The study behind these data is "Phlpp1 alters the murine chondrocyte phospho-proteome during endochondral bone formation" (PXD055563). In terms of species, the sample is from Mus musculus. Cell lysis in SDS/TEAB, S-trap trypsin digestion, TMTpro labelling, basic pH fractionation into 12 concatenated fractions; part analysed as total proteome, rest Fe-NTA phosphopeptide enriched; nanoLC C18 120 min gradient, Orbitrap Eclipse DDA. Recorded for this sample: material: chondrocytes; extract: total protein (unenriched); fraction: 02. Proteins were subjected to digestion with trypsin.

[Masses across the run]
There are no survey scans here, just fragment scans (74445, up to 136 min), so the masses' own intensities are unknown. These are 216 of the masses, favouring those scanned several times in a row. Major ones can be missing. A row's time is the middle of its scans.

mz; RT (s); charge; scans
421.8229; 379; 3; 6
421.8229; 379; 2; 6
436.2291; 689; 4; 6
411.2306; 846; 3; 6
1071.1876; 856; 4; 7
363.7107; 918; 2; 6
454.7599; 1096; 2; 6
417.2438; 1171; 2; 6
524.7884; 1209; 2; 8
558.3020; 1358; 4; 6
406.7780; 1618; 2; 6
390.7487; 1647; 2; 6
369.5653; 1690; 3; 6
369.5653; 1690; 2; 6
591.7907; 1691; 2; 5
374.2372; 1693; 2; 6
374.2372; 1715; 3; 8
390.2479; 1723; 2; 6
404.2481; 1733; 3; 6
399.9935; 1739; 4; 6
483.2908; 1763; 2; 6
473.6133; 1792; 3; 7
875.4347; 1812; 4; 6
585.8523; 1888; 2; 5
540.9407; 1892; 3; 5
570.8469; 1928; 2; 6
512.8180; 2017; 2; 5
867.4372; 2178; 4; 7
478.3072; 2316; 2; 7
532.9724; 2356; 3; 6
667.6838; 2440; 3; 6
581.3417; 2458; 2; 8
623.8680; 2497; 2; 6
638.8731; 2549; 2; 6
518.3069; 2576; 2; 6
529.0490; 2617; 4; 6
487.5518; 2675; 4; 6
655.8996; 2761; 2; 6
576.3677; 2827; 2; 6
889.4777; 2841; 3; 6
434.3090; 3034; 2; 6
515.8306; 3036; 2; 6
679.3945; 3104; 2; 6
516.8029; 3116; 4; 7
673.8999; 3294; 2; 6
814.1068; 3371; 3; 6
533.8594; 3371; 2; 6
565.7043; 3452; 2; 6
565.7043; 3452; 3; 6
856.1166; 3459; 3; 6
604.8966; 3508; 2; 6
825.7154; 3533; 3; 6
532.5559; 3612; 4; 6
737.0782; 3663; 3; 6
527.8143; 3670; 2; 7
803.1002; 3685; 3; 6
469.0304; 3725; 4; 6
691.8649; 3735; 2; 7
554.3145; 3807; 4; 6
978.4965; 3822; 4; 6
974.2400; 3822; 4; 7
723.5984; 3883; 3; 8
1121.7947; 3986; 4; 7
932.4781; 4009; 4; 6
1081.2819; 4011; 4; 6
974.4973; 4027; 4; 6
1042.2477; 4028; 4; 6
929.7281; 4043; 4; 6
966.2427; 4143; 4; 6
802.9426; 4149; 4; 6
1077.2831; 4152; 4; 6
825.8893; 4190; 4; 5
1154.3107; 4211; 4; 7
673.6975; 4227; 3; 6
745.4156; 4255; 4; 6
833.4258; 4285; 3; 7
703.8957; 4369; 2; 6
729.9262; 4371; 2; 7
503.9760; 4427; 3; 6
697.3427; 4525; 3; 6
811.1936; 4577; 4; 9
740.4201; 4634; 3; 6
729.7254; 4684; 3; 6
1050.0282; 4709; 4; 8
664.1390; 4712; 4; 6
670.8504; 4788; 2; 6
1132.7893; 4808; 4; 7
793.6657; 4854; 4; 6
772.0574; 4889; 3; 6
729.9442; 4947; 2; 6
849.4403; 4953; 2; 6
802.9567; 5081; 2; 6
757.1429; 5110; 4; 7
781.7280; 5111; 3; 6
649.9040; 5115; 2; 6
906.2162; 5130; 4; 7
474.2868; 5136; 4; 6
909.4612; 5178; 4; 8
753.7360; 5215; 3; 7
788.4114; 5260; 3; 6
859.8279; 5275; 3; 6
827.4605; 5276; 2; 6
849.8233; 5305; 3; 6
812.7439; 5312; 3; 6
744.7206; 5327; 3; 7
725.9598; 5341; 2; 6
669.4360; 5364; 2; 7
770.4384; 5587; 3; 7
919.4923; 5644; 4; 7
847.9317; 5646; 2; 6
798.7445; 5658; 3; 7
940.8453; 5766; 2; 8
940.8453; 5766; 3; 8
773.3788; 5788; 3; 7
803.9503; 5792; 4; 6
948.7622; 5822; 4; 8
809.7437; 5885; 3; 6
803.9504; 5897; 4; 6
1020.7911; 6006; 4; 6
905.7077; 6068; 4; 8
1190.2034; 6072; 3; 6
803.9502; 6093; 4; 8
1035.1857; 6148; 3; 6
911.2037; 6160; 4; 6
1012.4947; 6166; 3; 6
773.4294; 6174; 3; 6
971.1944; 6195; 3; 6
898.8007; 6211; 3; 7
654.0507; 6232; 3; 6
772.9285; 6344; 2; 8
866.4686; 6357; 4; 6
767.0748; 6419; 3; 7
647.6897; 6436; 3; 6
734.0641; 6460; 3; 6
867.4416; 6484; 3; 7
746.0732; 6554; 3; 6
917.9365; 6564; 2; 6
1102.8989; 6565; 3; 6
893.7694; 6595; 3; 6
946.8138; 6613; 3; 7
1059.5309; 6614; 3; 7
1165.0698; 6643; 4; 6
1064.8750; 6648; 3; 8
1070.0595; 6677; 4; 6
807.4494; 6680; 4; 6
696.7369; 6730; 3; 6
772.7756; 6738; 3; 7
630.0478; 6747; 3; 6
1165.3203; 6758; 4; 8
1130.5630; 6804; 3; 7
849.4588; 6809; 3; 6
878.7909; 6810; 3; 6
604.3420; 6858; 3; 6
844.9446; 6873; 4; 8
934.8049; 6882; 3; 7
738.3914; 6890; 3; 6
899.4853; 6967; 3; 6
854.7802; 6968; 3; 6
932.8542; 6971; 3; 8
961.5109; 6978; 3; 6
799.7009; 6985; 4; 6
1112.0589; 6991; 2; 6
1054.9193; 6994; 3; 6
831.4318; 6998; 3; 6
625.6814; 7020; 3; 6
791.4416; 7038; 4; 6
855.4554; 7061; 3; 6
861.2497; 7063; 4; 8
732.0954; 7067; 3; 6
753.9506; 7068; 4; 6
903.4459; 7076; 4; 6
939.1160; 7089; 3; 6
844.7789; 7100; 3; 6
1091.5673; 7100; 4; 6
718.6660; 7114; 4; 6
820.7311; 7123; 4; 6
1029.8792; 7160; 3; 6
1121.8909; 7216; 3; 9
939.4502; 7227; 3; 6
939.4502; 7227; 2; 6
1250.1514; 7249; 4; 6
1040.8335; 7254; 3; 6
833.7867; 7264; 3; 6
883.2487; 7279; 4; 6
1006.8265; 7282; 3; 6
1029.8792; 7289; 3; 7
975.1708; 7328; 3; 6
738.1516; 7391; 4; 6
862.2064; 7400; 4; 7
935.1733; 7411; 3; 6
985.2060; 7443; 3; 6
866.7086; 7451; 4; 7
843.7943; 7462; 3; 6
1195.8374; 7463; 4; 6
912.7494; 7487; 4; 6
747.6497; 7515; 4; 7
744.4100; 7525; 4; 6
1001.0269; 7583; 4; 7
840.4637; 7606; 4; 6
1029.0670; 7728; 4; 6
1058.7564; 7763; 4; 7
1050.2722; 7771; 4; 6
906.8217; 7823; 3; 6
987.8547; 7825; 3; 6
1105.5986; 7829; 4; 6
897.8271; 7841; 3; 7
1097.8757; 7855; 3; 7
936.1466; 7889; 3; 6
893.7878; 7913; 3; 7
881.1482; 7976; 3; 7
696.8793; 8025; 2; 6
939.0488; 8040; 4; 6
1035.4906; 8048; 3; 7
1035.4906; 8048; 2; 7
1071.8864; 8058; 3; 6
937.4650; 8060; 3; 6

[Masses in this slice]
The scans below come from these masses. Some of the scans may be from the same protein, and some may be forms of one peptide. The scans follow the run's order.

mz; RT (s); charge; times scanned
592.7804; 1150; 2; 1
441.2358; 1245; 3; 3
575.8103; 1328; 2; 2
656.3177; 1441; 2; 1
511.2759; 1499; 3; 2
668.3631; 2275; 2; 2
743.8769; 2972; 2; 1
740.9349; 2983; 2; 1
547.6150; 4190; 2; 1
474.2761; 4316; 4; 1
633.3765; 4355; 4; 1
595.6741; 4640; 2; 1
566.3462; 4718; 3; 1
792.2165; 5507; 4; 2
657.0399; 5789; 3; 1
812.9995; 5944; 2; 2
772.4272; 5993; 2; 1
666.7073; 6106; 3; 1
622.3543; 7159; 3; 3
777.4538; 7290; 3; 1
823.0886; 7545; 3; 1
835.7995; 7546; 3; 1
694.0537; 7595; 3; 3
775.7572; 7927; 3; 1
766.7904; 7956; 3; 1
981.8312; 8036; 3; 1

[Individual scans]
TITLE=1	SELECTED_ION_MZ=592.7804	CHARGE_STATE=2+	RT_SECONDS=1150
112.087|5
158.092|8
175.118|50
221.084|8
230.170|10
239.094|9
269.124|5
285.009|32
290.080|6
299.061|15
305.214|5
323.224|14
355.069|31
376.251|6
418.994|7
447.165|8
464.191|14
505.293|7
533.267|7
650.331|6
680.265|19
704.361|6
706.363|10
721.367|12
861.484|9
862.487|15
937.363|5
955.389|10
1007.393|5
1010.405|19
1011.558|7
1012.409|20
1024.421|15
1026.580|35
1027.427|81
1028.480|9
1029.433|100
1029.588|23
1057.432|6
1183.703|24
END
Best hit: [+304.2071]-AESEC[+57.0215]ER
Match probability: 95%
Runners-up: none found
Ions assigned:
mz,ion
112.09,Imm-R-NH3
158.09,y1-NH3
175.12,y1
305.21,tag ion
376.25,b1
447.17,y3-NH3
464.19,y3
505.29,b2
680.27,y5
721.37,b4

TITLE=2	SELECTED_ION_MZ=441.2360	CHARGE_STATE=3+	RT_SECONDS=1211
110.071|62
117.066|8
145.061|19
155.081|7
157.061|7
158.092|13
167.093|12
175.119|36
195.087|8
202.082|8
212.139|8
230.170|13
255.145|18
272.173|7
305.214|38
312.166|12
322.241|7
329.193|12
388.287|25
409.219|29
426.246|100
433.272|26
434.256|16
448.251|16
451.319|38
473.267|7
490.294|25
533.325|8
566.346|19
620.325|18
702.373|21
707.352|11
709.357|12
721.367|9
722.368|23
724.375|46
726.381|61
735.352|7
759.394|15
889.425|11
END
Best hit: [+304.2071]-QGPN[+0.9840]GHPGPR
Match probability: 99%
Runners-up: none found
Ions assigned:
mz,ion
110.07,Imm-H
155.08,int. GP
158.09,y1-NH3
167.09,int. GH-CO
175.12,y1
195.09,int. GH
255.15,y2-NH3
272.17,y2
305.21,tag ion
312.17,y3-NH3
329.19,y3
409.22,y4-NH3
426.25,y4
433.27,b1
473.27,b2-NH3
490.29,b2
620.33,y6
702.37,b4
735.35,y7
759.39,b5
889.43,y9

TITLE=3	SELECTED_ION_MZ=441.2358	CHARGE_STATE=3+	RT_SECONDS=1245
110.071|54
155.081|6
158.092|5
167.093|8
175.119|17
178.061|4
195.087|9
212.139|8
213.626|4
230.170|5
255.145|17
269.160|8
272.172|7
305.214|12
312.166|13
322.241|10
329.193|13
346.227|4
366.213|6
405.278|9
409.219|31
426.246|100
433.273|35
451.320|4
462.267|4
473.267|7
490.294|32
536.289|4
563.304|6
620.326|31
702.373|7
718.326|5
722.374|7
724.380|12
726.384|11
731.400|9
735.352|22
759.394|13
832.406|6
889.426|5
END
The same precursor as scan 2. Recurring here: scan 2's b5, y1, y2, y3, y4, y6, y7 and y9.
Best hit: [+304.2071]-QGPN[+0.9840]GHPGPR
Match probability: 99%
Runners-up: none found
Ions assigned:
mz,ion
110.07,Imm-H
155.08,int. GP
158.09,y1-NH3
167.09,int. GH-CO
175.12,y1
195.09,int. GH
213.63,y4²⁺
255.15,y2-NH3
272.17,y2
305.21,tag ion
312.17,y3-NH3
329.19,y3
405.28,a1
409.22,y4-NH3
426.25,y4
433.27,b1
473.27,b2-NH3
490.29,b2
563.30,y5
620.33,y6
702.37,b4
718.33,y7-NH3
731.40,a5
735.35,y7
759.39,b5
832.41,y8
889.43,y9

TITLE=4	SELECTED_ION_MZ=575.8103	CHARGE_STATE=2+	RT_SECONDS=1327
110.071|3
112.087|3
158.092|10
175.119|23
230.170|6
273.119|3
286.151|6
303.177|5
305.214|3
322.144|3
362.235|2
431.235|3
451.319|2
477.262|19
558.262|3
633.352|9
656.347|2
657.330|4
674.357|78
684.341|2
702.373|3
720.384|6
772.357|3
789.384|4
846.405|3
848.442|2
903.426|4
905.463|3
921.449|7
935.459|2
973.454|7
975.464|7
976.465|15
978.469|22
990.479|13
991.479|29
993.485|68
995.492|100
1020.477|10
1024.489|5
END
Best hit: [+304.2071]-GDVGSQGAR
Match probability: 99%
Runners-up: none found
Ions assigned:
mz,ion
112.09,Imm-R-NH3
158.09,y1-NH3
175.12,y1
273.12,int. GSQ
286.15,y3-NH3
303.18,y3
305.21,tag ion
362.24,b1
431.24,y4
477.26,b2
558.26,y6-NH3
633.35,b4
656.35,y7-H2O
657.33,y7-NH3
674.36,y7
702.37,b5-H2O
720.38,b5
772.36,y8-NH3
789.38,y8
848.44,b6
905.46,b7

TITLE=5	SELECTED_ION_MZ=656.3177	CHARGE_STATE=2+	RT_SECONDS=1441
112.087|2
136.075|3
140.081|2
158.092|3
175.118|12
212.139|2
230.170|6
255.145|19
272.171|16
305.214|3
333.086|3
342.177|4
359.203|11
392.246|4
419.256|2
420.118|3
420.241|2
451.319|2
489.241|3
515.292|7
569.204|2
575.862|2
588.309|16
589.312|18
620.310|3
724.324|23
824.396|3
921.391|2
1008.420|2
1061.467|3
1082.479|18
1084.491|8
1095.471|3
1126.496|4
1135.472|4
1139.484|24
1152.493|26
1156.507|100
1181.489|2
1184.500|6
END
Best hit: none found

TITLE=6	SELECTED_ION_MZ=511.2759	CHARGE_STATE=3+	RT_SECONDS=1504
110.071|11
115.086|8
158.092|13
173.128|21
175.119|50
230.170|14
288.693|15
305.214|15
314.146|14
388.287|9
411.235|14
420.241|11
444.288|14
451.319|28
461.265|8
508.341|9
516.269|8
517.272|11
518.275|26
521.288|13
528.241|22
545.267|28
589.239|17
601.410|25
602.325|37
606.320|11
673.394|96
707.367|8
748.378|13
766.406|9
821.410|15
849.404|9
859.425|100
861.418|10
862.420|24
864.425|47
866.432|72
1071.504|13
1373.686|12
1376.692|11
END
Best hit: [+304.2071]-RPN[+0.9840]SVQPGSER
Match probability: 55%
Runners-up: none found
Ions assigned:
mz,ion
158.09,y1-NH3
175.12,y1
305.21,tag ion
528.24,y5-NH3
545.27,y5
606.32,b9-NH3²⁺
673.39,b3
766.41,prec²⁺
859.43,y8
1071.50,y10

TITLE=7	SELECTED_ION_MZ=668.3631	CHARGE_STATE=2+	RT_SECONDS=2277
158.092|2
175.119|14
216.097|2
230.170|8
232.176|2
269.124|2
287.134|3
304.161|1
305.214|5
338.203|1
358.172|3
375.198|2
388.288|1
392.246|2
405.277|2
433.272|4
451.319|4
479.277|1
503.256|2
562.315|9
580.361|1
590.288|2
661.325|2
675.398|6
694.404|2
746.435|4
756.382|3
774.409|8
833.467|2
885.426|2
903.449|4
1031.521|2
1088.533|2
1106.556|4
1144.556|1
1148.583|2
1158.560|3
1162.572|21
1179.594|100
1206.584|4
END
Best hit: [+304.2071]-QELASQAER
Match probability: 99%
Runners-up: none found
Ions assigned:
mz,ion
158.09,y1-NH3
175.12,y1
287.13,y2-NH3
304.16,y2
305.21,tag ion
358.17,y3-NH3
375.20,y3
405.28,a1
433.27,b1
503.26,y4
562.32,b2
590.29,y5
661.33,y6
675.40,b3
746.44,b4
774.41,y7
833.47,b5
903.45,y8

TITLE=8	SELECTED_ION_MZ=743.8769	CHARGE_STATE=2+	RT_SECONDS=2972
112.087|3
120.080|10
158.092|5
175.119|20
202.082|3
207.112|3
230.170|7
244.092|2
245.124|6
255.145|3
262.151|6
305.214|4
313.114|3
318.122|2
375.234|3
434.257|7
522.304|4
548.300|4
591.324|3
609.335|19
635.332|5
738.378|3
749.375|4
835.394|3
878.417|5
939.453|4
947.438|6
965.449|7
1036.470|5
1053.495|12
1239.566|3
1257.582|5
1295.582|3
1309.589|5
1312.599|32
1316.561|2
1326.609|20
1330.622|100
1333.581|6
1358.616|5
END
Best hit: [+304.2071]-ENSNESFISR
Match probability: 99%
Runners-up: none found
Ions assigned:
mz,ion
112.09,Imm-R-NH3
120.08,Imm-F
158.09,y1-NH3
175.12,y1
245.12,y2-NH3
262.15,y2
305.21,tag ion
375.23,y3
434.26,b1
522.30,y4
548.30,b2
591.32,y5-H2O
609.34,y5
635.33,b3
738.38,y6
749.38,b4
835.39,y7-NH3
878.42,b5
939.45,y8
947.44,b6-H2O
965.45,b6
1036.47,y9-NH3
1053.50,y9

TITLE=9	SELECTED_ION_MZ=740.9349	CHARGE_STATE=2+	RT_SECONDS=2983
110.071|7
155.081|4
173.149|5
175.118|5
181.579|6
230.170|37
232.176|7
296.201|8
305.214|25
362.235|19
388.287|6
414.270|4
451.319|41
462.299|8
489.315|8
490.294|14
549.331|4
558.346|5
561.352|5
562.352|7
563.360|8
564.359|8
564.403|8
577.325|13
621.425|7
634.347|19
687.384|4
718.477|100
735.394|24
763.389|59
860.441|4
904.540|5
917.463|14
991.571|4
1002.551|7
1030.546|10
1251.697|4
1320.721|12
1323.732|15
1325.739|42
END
Best hit: [+304.2071]-GQSGEPGLK[+304.2071]
Match probability: 99%
Runners-up: none found
Ions assigned:
mz,ion
155.08,int. PG
305.21,tag ion
362.24,b1
451.32,y1
462.30,a2
490.29,b2
549.33,a3
564.40,y2
577.33,b3
621.43,y3
634.35,b4
718.48,y4
735.39,a5
763.39,b5
860.44,b6
904.54,y6
917.46,b7
991.57,y7
1002.55,a8
1030.55,b8

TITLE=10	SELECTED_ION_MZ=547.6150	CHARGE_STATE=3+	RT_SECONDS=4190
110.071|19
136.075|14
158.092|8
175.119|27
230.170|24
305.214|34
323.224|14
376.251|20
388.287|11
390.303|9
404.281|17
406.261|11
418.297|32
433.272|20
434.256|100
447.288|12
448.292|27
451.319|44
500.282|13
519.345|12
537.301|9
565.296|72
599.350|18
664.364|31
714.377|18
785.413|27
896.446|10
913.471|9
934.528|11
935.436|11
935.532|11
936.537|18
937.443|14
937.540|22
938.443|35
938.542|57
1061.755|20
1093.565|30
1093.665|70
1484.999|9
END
Best hit: [+304.2071]-EMVQADVELM[+15.9949]R
Match probability: 90%
Runners-up: none found
Ions assigned:
mz,ion
158.09,y1-NH3
175.12,y1
305.21,tag ion
406.26,a1
434.26,b1
500.28,y4-CH4SO
537.30,a2
565.30,b2
599.35,y5-CH4SO
664.36,b3
714.38,y6-CH4SO
785.41,y7-CH4SO
913.47,y8-CH4SO

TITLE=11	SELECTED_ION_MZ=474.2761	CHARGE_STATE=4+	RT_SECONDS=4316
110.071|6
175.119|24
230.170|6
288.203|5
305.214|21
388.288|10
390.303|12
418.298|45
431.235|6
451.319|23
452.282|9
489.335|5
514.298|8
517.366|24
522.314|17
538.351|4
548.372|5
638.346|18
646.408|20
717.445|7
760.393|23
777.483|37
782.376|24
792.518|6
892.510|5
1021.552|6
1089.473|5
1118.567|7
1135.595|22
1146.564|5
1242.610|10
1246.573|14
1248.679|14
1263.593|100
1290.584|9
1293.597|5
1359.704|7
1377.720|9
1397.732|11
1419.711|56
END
Best hit: [+304.2071]-LVELNEDVRPHIR
Match probability: 99%
Runners-up: none found
Ions assigned:
mz,ion
110.07,Imm-H
175.12,y1
288.20,y2
305.21,tag ion
390.30,a1
418.30,b1
517.37,b2
522.31,y4
646.41,b3
777.48,y6
892.51,y7
1021.55,y8
1118.57,y9-NH3
1135.60,y9
1248.68,y10
1359.70,y11-H2O
1377.72,y11

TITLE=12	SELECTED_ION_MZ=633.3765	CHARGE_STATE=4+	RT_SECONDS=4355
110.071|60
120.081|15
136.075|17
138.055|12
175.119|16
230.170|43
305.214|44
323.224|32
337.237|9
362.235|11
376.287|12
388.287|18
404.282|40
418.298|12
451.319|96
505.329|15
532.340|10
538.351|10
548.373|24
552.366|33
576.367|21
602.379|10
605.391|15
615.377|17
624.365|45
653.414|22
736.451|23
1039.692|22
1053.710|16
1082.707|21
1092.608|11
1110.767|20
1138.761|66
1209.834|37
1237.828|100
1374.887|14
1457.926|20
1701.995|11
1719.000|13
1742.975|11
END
Best hit: [+304.2071]-VLRPGLVVVHTEDGTTTK[+304.2071]
Match probability: 99%
Runners-up: none found
Ions assigned:
mz,ion
110.07,Imm-H
305.21,tag ion
337.24,b3²⁺
376.29,a1
404.28,b1
451.32,y1
552.37,y2
653.41,y3
736.45,y4-H2O
1039.69,b7
1110.77,a8
1138.76,b8
1209.83,a9
1237.83,b9
1374.89,b10
1457.93,b11-H2O
1702.00,b13-H2O

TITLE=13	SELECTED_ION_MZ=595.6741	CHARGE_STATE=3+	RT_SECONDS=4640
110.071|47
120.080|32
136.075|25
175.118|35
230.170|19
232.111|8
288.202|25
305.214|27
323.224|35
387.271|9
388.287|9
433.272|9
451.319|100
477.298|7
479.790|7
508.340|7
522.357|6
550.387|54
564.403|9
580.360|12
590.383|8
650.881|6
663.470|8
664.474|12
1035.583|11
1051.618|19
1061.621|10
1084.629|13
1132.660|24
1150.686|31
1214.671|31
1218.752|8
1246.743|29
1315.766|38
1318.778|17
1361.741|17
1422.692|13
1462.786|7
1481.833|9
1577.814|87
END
Best hit: [+304.2071]-ATIC[+57.0215]EAAALEK[+304.2071]
Match probability: 99%
Runners-up: none found
Ions assigned:
mz,ion
305.21,tag ion
451.32,y1
477.30,b2
580.36,y2
590.38,b3

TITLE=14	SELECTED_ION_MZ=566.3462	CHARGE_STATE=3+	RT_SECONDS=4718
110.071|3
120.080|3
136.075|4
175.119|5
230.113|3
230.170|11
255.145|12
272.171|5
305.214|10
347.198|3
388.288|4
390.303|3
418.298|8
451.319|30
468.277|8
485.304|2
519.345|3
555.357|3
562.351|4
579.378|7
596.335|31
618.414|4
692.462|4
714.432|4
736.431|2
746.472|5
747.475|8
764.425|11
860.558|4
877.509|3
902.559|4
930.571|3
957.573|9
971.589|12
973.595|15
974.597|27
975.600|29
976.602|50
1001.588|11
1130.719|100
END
Best hit: [+304.2071]-YQPALQLQK[+304.2071]
Match probability: 99%
Runners-up: none found
Ions assigned:
mz,ion
136.08,Imm-Y
305.21,tag ion
451.32,y1
468.28,b1
562.35,y2-NH3
579.38,y2
596.34,b2
692.46,y3
736.43,a4
764.43,b4
877.51,b5

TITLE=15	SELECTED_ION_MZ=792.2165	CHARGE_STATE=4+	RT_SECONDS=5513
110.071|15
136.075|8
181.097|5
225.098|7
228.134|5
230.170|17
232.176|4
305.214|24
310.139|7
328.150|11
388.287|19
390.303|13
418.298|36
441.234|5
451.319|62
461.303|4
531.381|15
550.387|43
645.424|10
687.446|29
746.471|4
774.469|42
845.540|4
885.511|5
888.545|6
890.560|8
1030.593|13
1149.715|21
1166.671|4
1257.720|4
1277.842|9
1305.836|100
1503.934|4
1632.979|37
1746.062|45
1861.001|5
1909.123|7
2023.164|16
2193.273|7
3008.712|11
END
Best hit: [+304.2071]-IINEVK[+304.2071]PTEIYNLGAQSHVK[+304.2071]
Match probability: 99%
Runners-up: none found
Ions assigned:
mz,ion
110.07,Imm-H
136.08,Imm-Y
225.10,int. SH
228.13,int. IN
305.21,tag ion
310.14,int. PTE-H2O
328.15,int. PTE
390.30,a1
418.30,b1
441.23,int. PTEI
451.32,y1
531.38,b2
550.39,y2
645.42,b3
687.45,y3
746.47,a4
774.47,b4
885.51,y5-NH3
1030.59,y7
1257.72,y9
1277.84,a6
1305.84,b6
1503.93,b8
1632.98,b9
1746.06,b10
1861.00,y14
1909.12,b11
2023.16,b12
2193.27,b14

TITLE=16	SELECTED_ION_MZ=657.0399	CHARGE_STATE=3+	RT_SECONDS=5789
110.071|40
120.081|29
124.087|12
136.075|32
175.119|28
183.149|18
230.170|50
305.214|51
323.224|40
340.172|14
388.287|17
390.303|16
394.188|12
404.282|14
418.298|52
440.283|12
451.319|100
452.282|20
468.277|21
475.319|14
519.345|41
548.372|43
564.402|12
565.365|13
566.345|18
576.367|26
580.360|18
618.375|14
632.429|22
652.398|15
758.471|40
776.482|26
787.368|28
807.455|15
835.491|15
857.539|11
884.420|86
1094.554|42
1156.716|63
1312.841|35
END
Best hit: [+304.2071]-LGTLSVPLPPAQNSDR
Match probability: 99%
Runners-up: none found
Ions assigned:
mz,ion
175.12,y1
305.21,tag ion
390.30,a1
394.19,y7²⁺
418.30,b1
475.32,b2
548.37,a3
576.37,b3
758.47,b5-H2O
776.48,b5
787.37,y7
857.54,b6-H2O
884.42,y8
1094.55,y10

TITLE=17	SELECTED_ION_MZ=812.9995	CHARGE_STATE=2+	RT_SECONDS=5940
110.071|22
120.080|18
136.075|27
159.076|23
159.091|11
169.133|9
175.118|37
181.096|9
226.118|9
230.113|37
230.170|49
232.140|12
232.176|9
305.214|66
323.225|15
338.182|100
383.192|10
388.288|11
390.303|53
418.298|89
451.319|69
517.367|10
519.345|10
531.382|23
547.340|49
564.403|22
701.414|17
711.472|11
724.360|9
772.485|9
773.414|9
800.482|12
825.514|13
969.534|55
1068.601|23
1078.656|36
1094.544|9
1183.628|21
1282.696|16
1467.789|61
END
Best hit: [+304.2071]-IEPGVNFLK[+304.2071]
Match probability: 99%
Runners-up: none found
Ions assigned:
mz,ion
120.08,Imm-F
305.21,tag ion
383.19,int. EPGV
390.30,a1
418.30,b1
451.32,y1
519.35,a2
547.34,b2
564.40,y2
701.41,b4
711.47,y3
772.49,a5
800.48,b5
825.51,y4
1078.66,y7

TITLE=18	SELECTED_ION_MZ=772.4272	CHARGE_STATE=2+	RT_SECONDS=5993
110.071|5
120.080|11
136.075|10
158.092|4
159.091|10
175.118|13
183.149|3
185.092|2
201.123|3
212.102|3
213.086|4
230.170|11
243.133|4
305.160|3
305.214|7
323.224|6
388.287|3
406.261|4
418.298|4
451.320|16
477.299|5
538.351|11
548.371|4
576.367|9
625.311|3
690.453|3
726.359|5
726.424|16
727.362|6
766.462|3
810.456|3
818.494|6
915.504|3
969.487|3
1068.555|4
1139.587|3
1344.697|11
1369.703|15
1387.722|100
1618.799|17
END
Best hit: [+304.2071]-TAVLETMTAFR
Match probability: 99%
Runners-up: none found
Ions assigned:
mz,ion
120.08,Imm-F
158.09,y1-NH3
175.12,y1
305.16,y2-NH3
305.21,tag ion
406.26,b1
477.30,b2
548.37,a3
576.37,b3
625.31,y5
726.36,y6
818.49,b5

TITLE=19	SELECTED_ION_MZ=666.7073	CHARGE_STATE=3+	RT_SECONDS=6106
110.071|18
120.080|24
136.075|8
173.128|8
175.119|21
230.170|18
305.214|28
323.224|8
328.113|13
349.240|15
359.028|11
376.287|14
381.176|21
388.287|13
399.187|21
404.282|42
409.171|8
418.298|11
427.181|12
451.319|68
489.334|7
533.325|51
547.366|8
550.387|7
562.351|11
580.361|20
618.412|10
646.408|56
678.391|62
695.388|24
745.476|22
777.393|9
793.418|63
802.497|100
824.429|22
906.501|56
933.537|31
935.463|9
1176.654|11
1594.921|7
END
Best hit: [+304.2071]-VEIVGMLQEDEK[+304.2071]
Match probability: 99%
Runners-up: none found
Ions assigned:
mz,ion
305.21,tag ion
376.29,a1
404.28,b1
451.32,y1
533.33,b2
562.35,y2-H2O
580.36,y2
618.41,a3
646.41,b3
695.39,y3
745.48,b4
802.50,b5
824.43,y4
933.54,b6
935.46,y5-NH3

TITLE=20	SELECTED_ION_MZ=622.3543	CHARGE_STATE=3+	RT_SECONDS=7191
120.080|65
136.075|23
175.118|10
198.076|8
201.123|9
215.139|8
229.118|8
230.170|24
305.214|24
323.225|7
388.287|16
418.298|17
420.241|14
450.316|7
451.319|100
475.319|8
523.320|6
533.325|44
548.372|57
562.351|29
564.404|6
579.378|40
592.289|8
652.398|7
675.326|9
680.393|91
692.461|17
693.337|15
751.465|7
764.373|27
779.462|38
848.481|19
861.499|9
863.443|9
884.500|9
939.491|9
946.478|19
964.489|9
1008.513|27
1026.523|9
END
Best hit: [+304.2071]-LDFVC[+57.0215]SFLQK[+304.2071]
Match probability: 99%
Runners-up: none found
Ions assigned:
mz,ion
120.08,Imm-F
305.21,tag ion
418.30,b1
451.32,y1
533.33,b2
562.35,y2-NH3
579.38,y2
652.40,a3
680.39,b3
692.46,y3
751.47,a4
779.46,b4
939.49,b5
1008.51,b6-H2O
1026.52,b6

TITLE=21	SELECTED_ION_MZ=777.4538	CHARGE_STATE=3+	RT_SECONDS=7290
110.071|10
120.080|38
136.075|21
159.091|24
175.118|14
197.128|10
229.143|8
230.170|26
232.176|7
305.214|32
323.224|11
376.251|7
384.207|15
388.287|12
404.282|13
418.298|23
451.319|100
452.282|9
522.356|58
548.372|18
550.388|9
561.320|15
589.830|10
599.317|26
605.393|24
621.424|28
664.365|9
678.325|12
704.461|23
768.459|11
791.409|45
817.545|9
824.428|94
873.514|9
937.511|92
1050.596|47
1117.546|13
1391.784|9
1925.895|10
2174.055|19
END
Best hit: [+304.2071]-FM[+15.9949]PAGLIAGASLLM[+15.9949]VAK[+304.2071]
Match probability: 99%
Runners-up: none found
Ions assigned:
mz,ion
120.08,Imm-F
305.21,tag ion
451.32,y1
452.28,b1
522.36,y2
599.32,b2
621.42,y3
768.46,y4
817.55,y5-CH4SO
824.43,b5
873.51,b6-CH4SO
937.51,b6
1050.60,b7
Apparently also in the isolation window: [+304.2071]-EDELWASFLNDVGPK[+304.2071] (3+, m/z 776.75): y2 548.37, y3 605.39, b3 678.33, y4 704.46, b4 791.41

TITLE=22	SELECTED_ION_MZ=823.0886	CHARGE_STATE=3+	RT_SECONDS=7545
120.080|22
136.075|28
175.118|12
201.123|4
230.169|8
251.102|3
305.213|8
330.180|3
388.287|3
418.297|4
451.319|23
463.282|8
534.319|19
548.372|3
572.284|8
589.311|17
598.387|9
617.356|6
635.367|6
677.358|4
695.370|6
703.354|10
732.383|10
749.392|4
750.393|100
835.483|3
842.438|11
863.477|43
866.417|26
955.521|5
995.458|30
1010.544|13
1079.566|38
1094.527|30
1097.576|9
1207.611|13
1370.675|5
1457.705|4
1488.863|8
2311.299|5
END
Best hit: [+304.2071]-SAATDIFSYLVEYNPSMVR
Match probability: 99%
Runners-up: none found
Ions assigned:
mz,ion
120.08,Imm-F
136.08,Imm-Y
175.12,y1
251.10,int. SY
305.21,tag ion
463.28,b2
534.32,b3
572.28,y5-NH3
589.31,y5
617.36,b4-H2O
635.37,b4
703.35,y6
732.38,b5-H2O
750.39,b5
835.48,a6
863.48,b6
866.42,y7
995.46,y8
1010.54,b7
1079.57,b8-H2O
1094.53,y9
1097.58,b8
1207.61,y10
1370.68,y11
1457.71,y12

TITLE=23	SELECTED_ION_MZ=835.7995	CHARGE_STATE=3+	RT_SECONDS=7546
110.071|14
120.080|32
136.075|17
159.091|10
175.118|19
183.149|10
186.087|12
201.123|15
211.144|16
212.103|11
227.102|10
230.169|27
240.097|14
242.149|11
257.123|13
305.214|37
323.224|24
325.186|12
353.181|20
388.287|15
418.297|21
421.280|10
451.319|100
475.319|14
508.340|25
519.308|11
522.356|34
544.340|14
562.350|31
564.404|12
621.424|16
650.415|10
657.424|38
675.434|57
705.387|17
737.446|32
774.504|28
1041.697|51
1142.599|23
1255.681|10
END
Best hit: QQLASLIADLQSSVSNLSQAK[+304.2071]
Match probability: 90%
Runners-up: none found
Ions assigned:
mz,ion
240.10,b2-NH3
257.12,b2
305.21,tag ion
353.18,b3-NH3
451.32,y1
522.36,y2
650.42,y3
737.45,y4

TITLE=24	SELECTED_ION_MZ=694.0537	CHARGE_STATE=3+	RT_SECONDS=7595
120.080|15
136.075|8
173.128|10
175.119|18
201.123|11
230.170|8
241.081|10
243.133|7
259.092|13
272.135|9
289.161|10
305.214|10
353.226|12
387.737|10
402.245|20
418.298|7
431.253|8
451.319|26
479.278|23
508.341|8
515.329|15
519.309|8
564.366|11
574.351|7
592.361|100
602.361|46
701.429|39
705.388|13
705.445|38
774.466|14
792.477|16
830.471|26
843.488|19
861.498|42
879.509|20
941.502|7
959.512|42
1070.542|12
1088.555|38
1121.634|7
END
Best hit: [+304.2071]-SSLISSLEEEVSILNR
Match probability: 99%
Runners-up: none found
Ions assigned:
mz,ion
173.13,int. SL-CO
175.12,y1
201.12,int. SL
241.08,int. EE-H2O
243.13,int. LE
259.09,int. EE
272.14,y2-NH3
289.16,y2
305.21,tag ion
402.25,y3
479.28,b2
515.33,y4
564.37,a3
574.35,b3-H2O
592.36,b3
602.36,y5
701.43,y6
705.45,b4
774.47,b5-H2O
792.48,b5
830.47,y7
861.50,b6-H2O
879.51,b6
941.50,y8-H2O
959.51,y8
1070.54,y9-H2O
1088.56,y9
1121.63,b8

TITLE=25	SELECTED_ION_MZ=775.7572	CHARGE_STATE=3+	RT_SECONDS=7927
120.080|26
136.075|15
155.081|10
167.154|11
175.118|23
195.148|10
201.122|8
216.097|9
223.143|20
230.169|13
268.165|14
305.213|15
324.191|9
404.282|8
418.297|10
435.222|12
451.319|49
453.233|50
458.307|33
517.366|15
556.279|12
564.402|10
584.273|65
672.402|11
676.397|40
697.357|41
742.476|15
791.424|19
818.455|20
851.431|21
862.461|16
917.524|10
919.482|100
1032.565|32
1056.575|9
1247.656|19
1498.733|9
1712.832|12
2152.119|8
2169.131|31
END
Best hit: unidentified

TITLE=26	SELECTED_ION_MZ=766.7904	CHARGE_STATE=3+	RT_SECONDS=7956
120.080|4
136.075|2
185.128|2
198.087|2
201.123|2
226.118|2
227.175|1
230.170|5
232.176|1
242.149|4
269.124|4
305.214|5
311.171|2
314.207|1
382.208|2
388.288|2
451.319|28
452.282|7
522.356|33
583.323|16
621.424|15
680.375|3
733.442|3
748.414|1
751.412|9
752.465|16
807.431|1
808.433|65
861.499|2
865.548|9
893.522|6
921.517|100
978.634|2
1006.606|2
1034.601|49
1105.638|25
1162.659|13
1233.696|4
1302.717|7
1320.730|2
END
Against scan 21, this peptide measures about 31.99 Da lighter. Shared peaks include that scan's b1, y1, y2 and y3.
Best hit: [+304.2071]-FMPAGLIAGASLLMVAK[+304.2071]
Match probability: 99%
Runners-up: none found
Ions assigned:
mz,ion
120.08,Imm-F
185.13,int. IA
201.12,int. SL
226.12,int. PAG
227.18,int. LI
242.15,int. AGL
305.21,tag ion
314.21,int. SLL
451.32,y1
452.28,b1
522.36,y2
583.32,b2
621.42,y3
680.38,b3
751.41,b4
752.47,y4
808.43,b5
865.55,y5
893.52,a6
921.52,b6
978.63,y6
1006.61,a7
1034.60,b7
1105.64,b8
1162.66,b9
1233.70,b10
1302.72,b11-H2O
1320.73,b11

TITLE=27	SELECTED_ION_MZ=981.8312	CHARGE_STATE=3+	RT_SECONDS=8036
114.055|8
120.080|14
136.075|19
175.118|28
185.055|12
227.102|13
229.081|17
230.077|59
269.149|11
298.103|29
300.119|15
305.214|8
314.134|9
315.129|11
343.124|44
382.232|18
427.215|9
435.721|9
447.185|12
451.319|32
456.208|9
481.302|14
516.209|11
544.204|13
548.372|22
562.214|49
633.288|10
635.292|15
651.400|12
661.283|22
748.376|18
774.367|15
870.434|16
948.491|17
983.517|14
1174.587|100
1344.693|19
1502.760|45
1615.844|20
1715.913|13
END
Best hit: [+42.0106]-ADNLPSDFDVIVIGTGLPESIIAAAC[+57.0215]SR
Match probability: 90%
Runners-up: none found
Ions assigned:
mz,ion
114.06,b1
120.08,Imm-F
175.12,y1
227.10,int. PE
229.08,b2
230.08,int. DN
300.12,int. PSD
314.13,int. PES
315.13,a3
343.12,b3
427.22,int. LPES
447.19,int. PSDF
456.21,b4
562.21,int. PSDFD
635.29,y6
661.28,int. PSDFDV
748.38,y7
948.49,y9
1174.59,y11
1344.69,y13
1502.76,y15
1615.84,y16

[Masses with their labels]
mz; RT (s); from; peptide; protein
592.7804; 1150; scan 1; [+304.2071]-AESEC[+57.0215]ER; Numa1
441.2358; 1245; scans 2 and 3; [+304.2071]-QGPN[+0.9840]GHPGPR; Col9a2
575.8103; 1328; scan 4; [+304.2071]-GDVGSQGAR; Col9a2
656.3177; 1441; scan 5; unknown; -
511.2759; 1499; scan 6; [+304.2071]-RPN[+0.9840]SVQPGSER (uncertain); Chpf, if the peptide is right
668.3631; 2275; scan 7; [+304.2071]-QELASQAER; Numa1
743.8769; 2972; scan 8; [+304.2071]-ENSNESFISR; Ankfy1
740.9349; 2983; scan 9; [+304.2071]-GQSGEPGLK[+304.2071]; Col9a2
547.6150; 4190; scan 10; [+304.2071]-EMVQADVELM[+15.9949]R; Gmds
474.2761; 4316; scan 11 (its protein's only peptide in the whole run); [+304.2071]-LVELNEDVRPHIR; Ctdspl2 (rests on one peptide)
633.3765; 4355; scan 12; [+304.2071]-VLRPGLVVVHTEDGTTTK[+304.2071]; Atp5f1d
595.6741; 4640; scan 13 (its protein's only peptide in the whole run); [+304.2071]-ATIC[+57.0215]EAAALEK[+304.2071]; Zdhhc18 (rests on one peptide)
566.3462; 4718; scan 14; [+304.2071]-YQPALQLQK[+304.2071]; Chpf
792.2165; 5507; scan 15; [+304.2071]-IINEVK[+304.2071]PTEIYNLGAQSHVK[+304.2071]; Gmds
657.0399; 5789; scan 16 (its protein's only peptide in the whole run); [+304.2071]-LGTLSVPLPPAQNSDR; Polr1e (rests on one peptide)
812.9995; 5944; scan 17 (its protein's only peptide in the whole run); [+304.2071]-IEPGVNFLK[+304.2071]; Lman2 (rests on one peptide)
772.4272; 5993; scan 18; [+304.2071]-TAVLETMTAFR; Alad
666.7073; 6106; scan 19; [+304.2071]-VEIVGMLQEDEK[+304.2071]; Ppp4r3a
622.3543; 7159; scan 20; [+304.2071]-LDFVC[+57.0215]SFLQK[+304.2071]; Numa1
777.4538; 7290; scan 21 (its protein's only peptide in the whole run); [+304.2071]-FM[+15.9949]PAGLIAGASLLM[+15.9949]VAK[+304.2071]; Tmem14c (rests on one peptide)
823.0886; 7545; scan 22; [+304.2071]-SAATDIFSYLVEYNPSMVR; Ppp4r3a
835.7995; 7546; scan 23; QQLASLIADLQSSVSNLSQAK[+304.2071]; Numa1
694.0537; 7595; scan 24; [+304.2071]-SSLISSLEEEVSILNR; Numa1
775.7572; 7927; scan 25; unknown; -
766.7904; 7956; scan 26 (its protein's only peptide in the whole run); [+304.2071]-FMPAGLIAGASLLMVAK[+304.2071]; Tmem14c (rests on one peptide)
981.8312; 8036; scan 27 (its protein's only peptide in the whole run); [+42.0106]-ADNLPSDFDVIVIGTGLPESIIAAAC[+57.0215]SR; Chm (rests on one peptide)

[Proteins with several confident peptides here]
- Scans 1, 7, 20, 23 and 24: 5 peptides of Nuclear mitotic apparatus protein 1 (Numa1, E9Q7G0). These scans cover residues 61-70, 460-480, 793-799, 1220-1235 and 1309-1317 of its 2094 residues.
- Scans 2, 3, 4 and 9: 3 peptides of Collagen alpha-2(IX) chain (Col9a2, Q07643). These scans cover residues 279-287, 456-464 and 569-578 of its 688 residues.
- Scans 10 and 15: 2 peptides of GDP-mannose 4,6 dehydratase (Gmds, Q8K0C9). These scans cover residues 96-115 and 357-367 of its 372 residues.
- Scans 19 and 22: 2 peptides of Serine/threonine-protein phosphatase 4 regulatory subunit 3A (Ppp4r3a, Q6P2K6). These scans cover residues 298-309 and 379-397 of its 820 residues.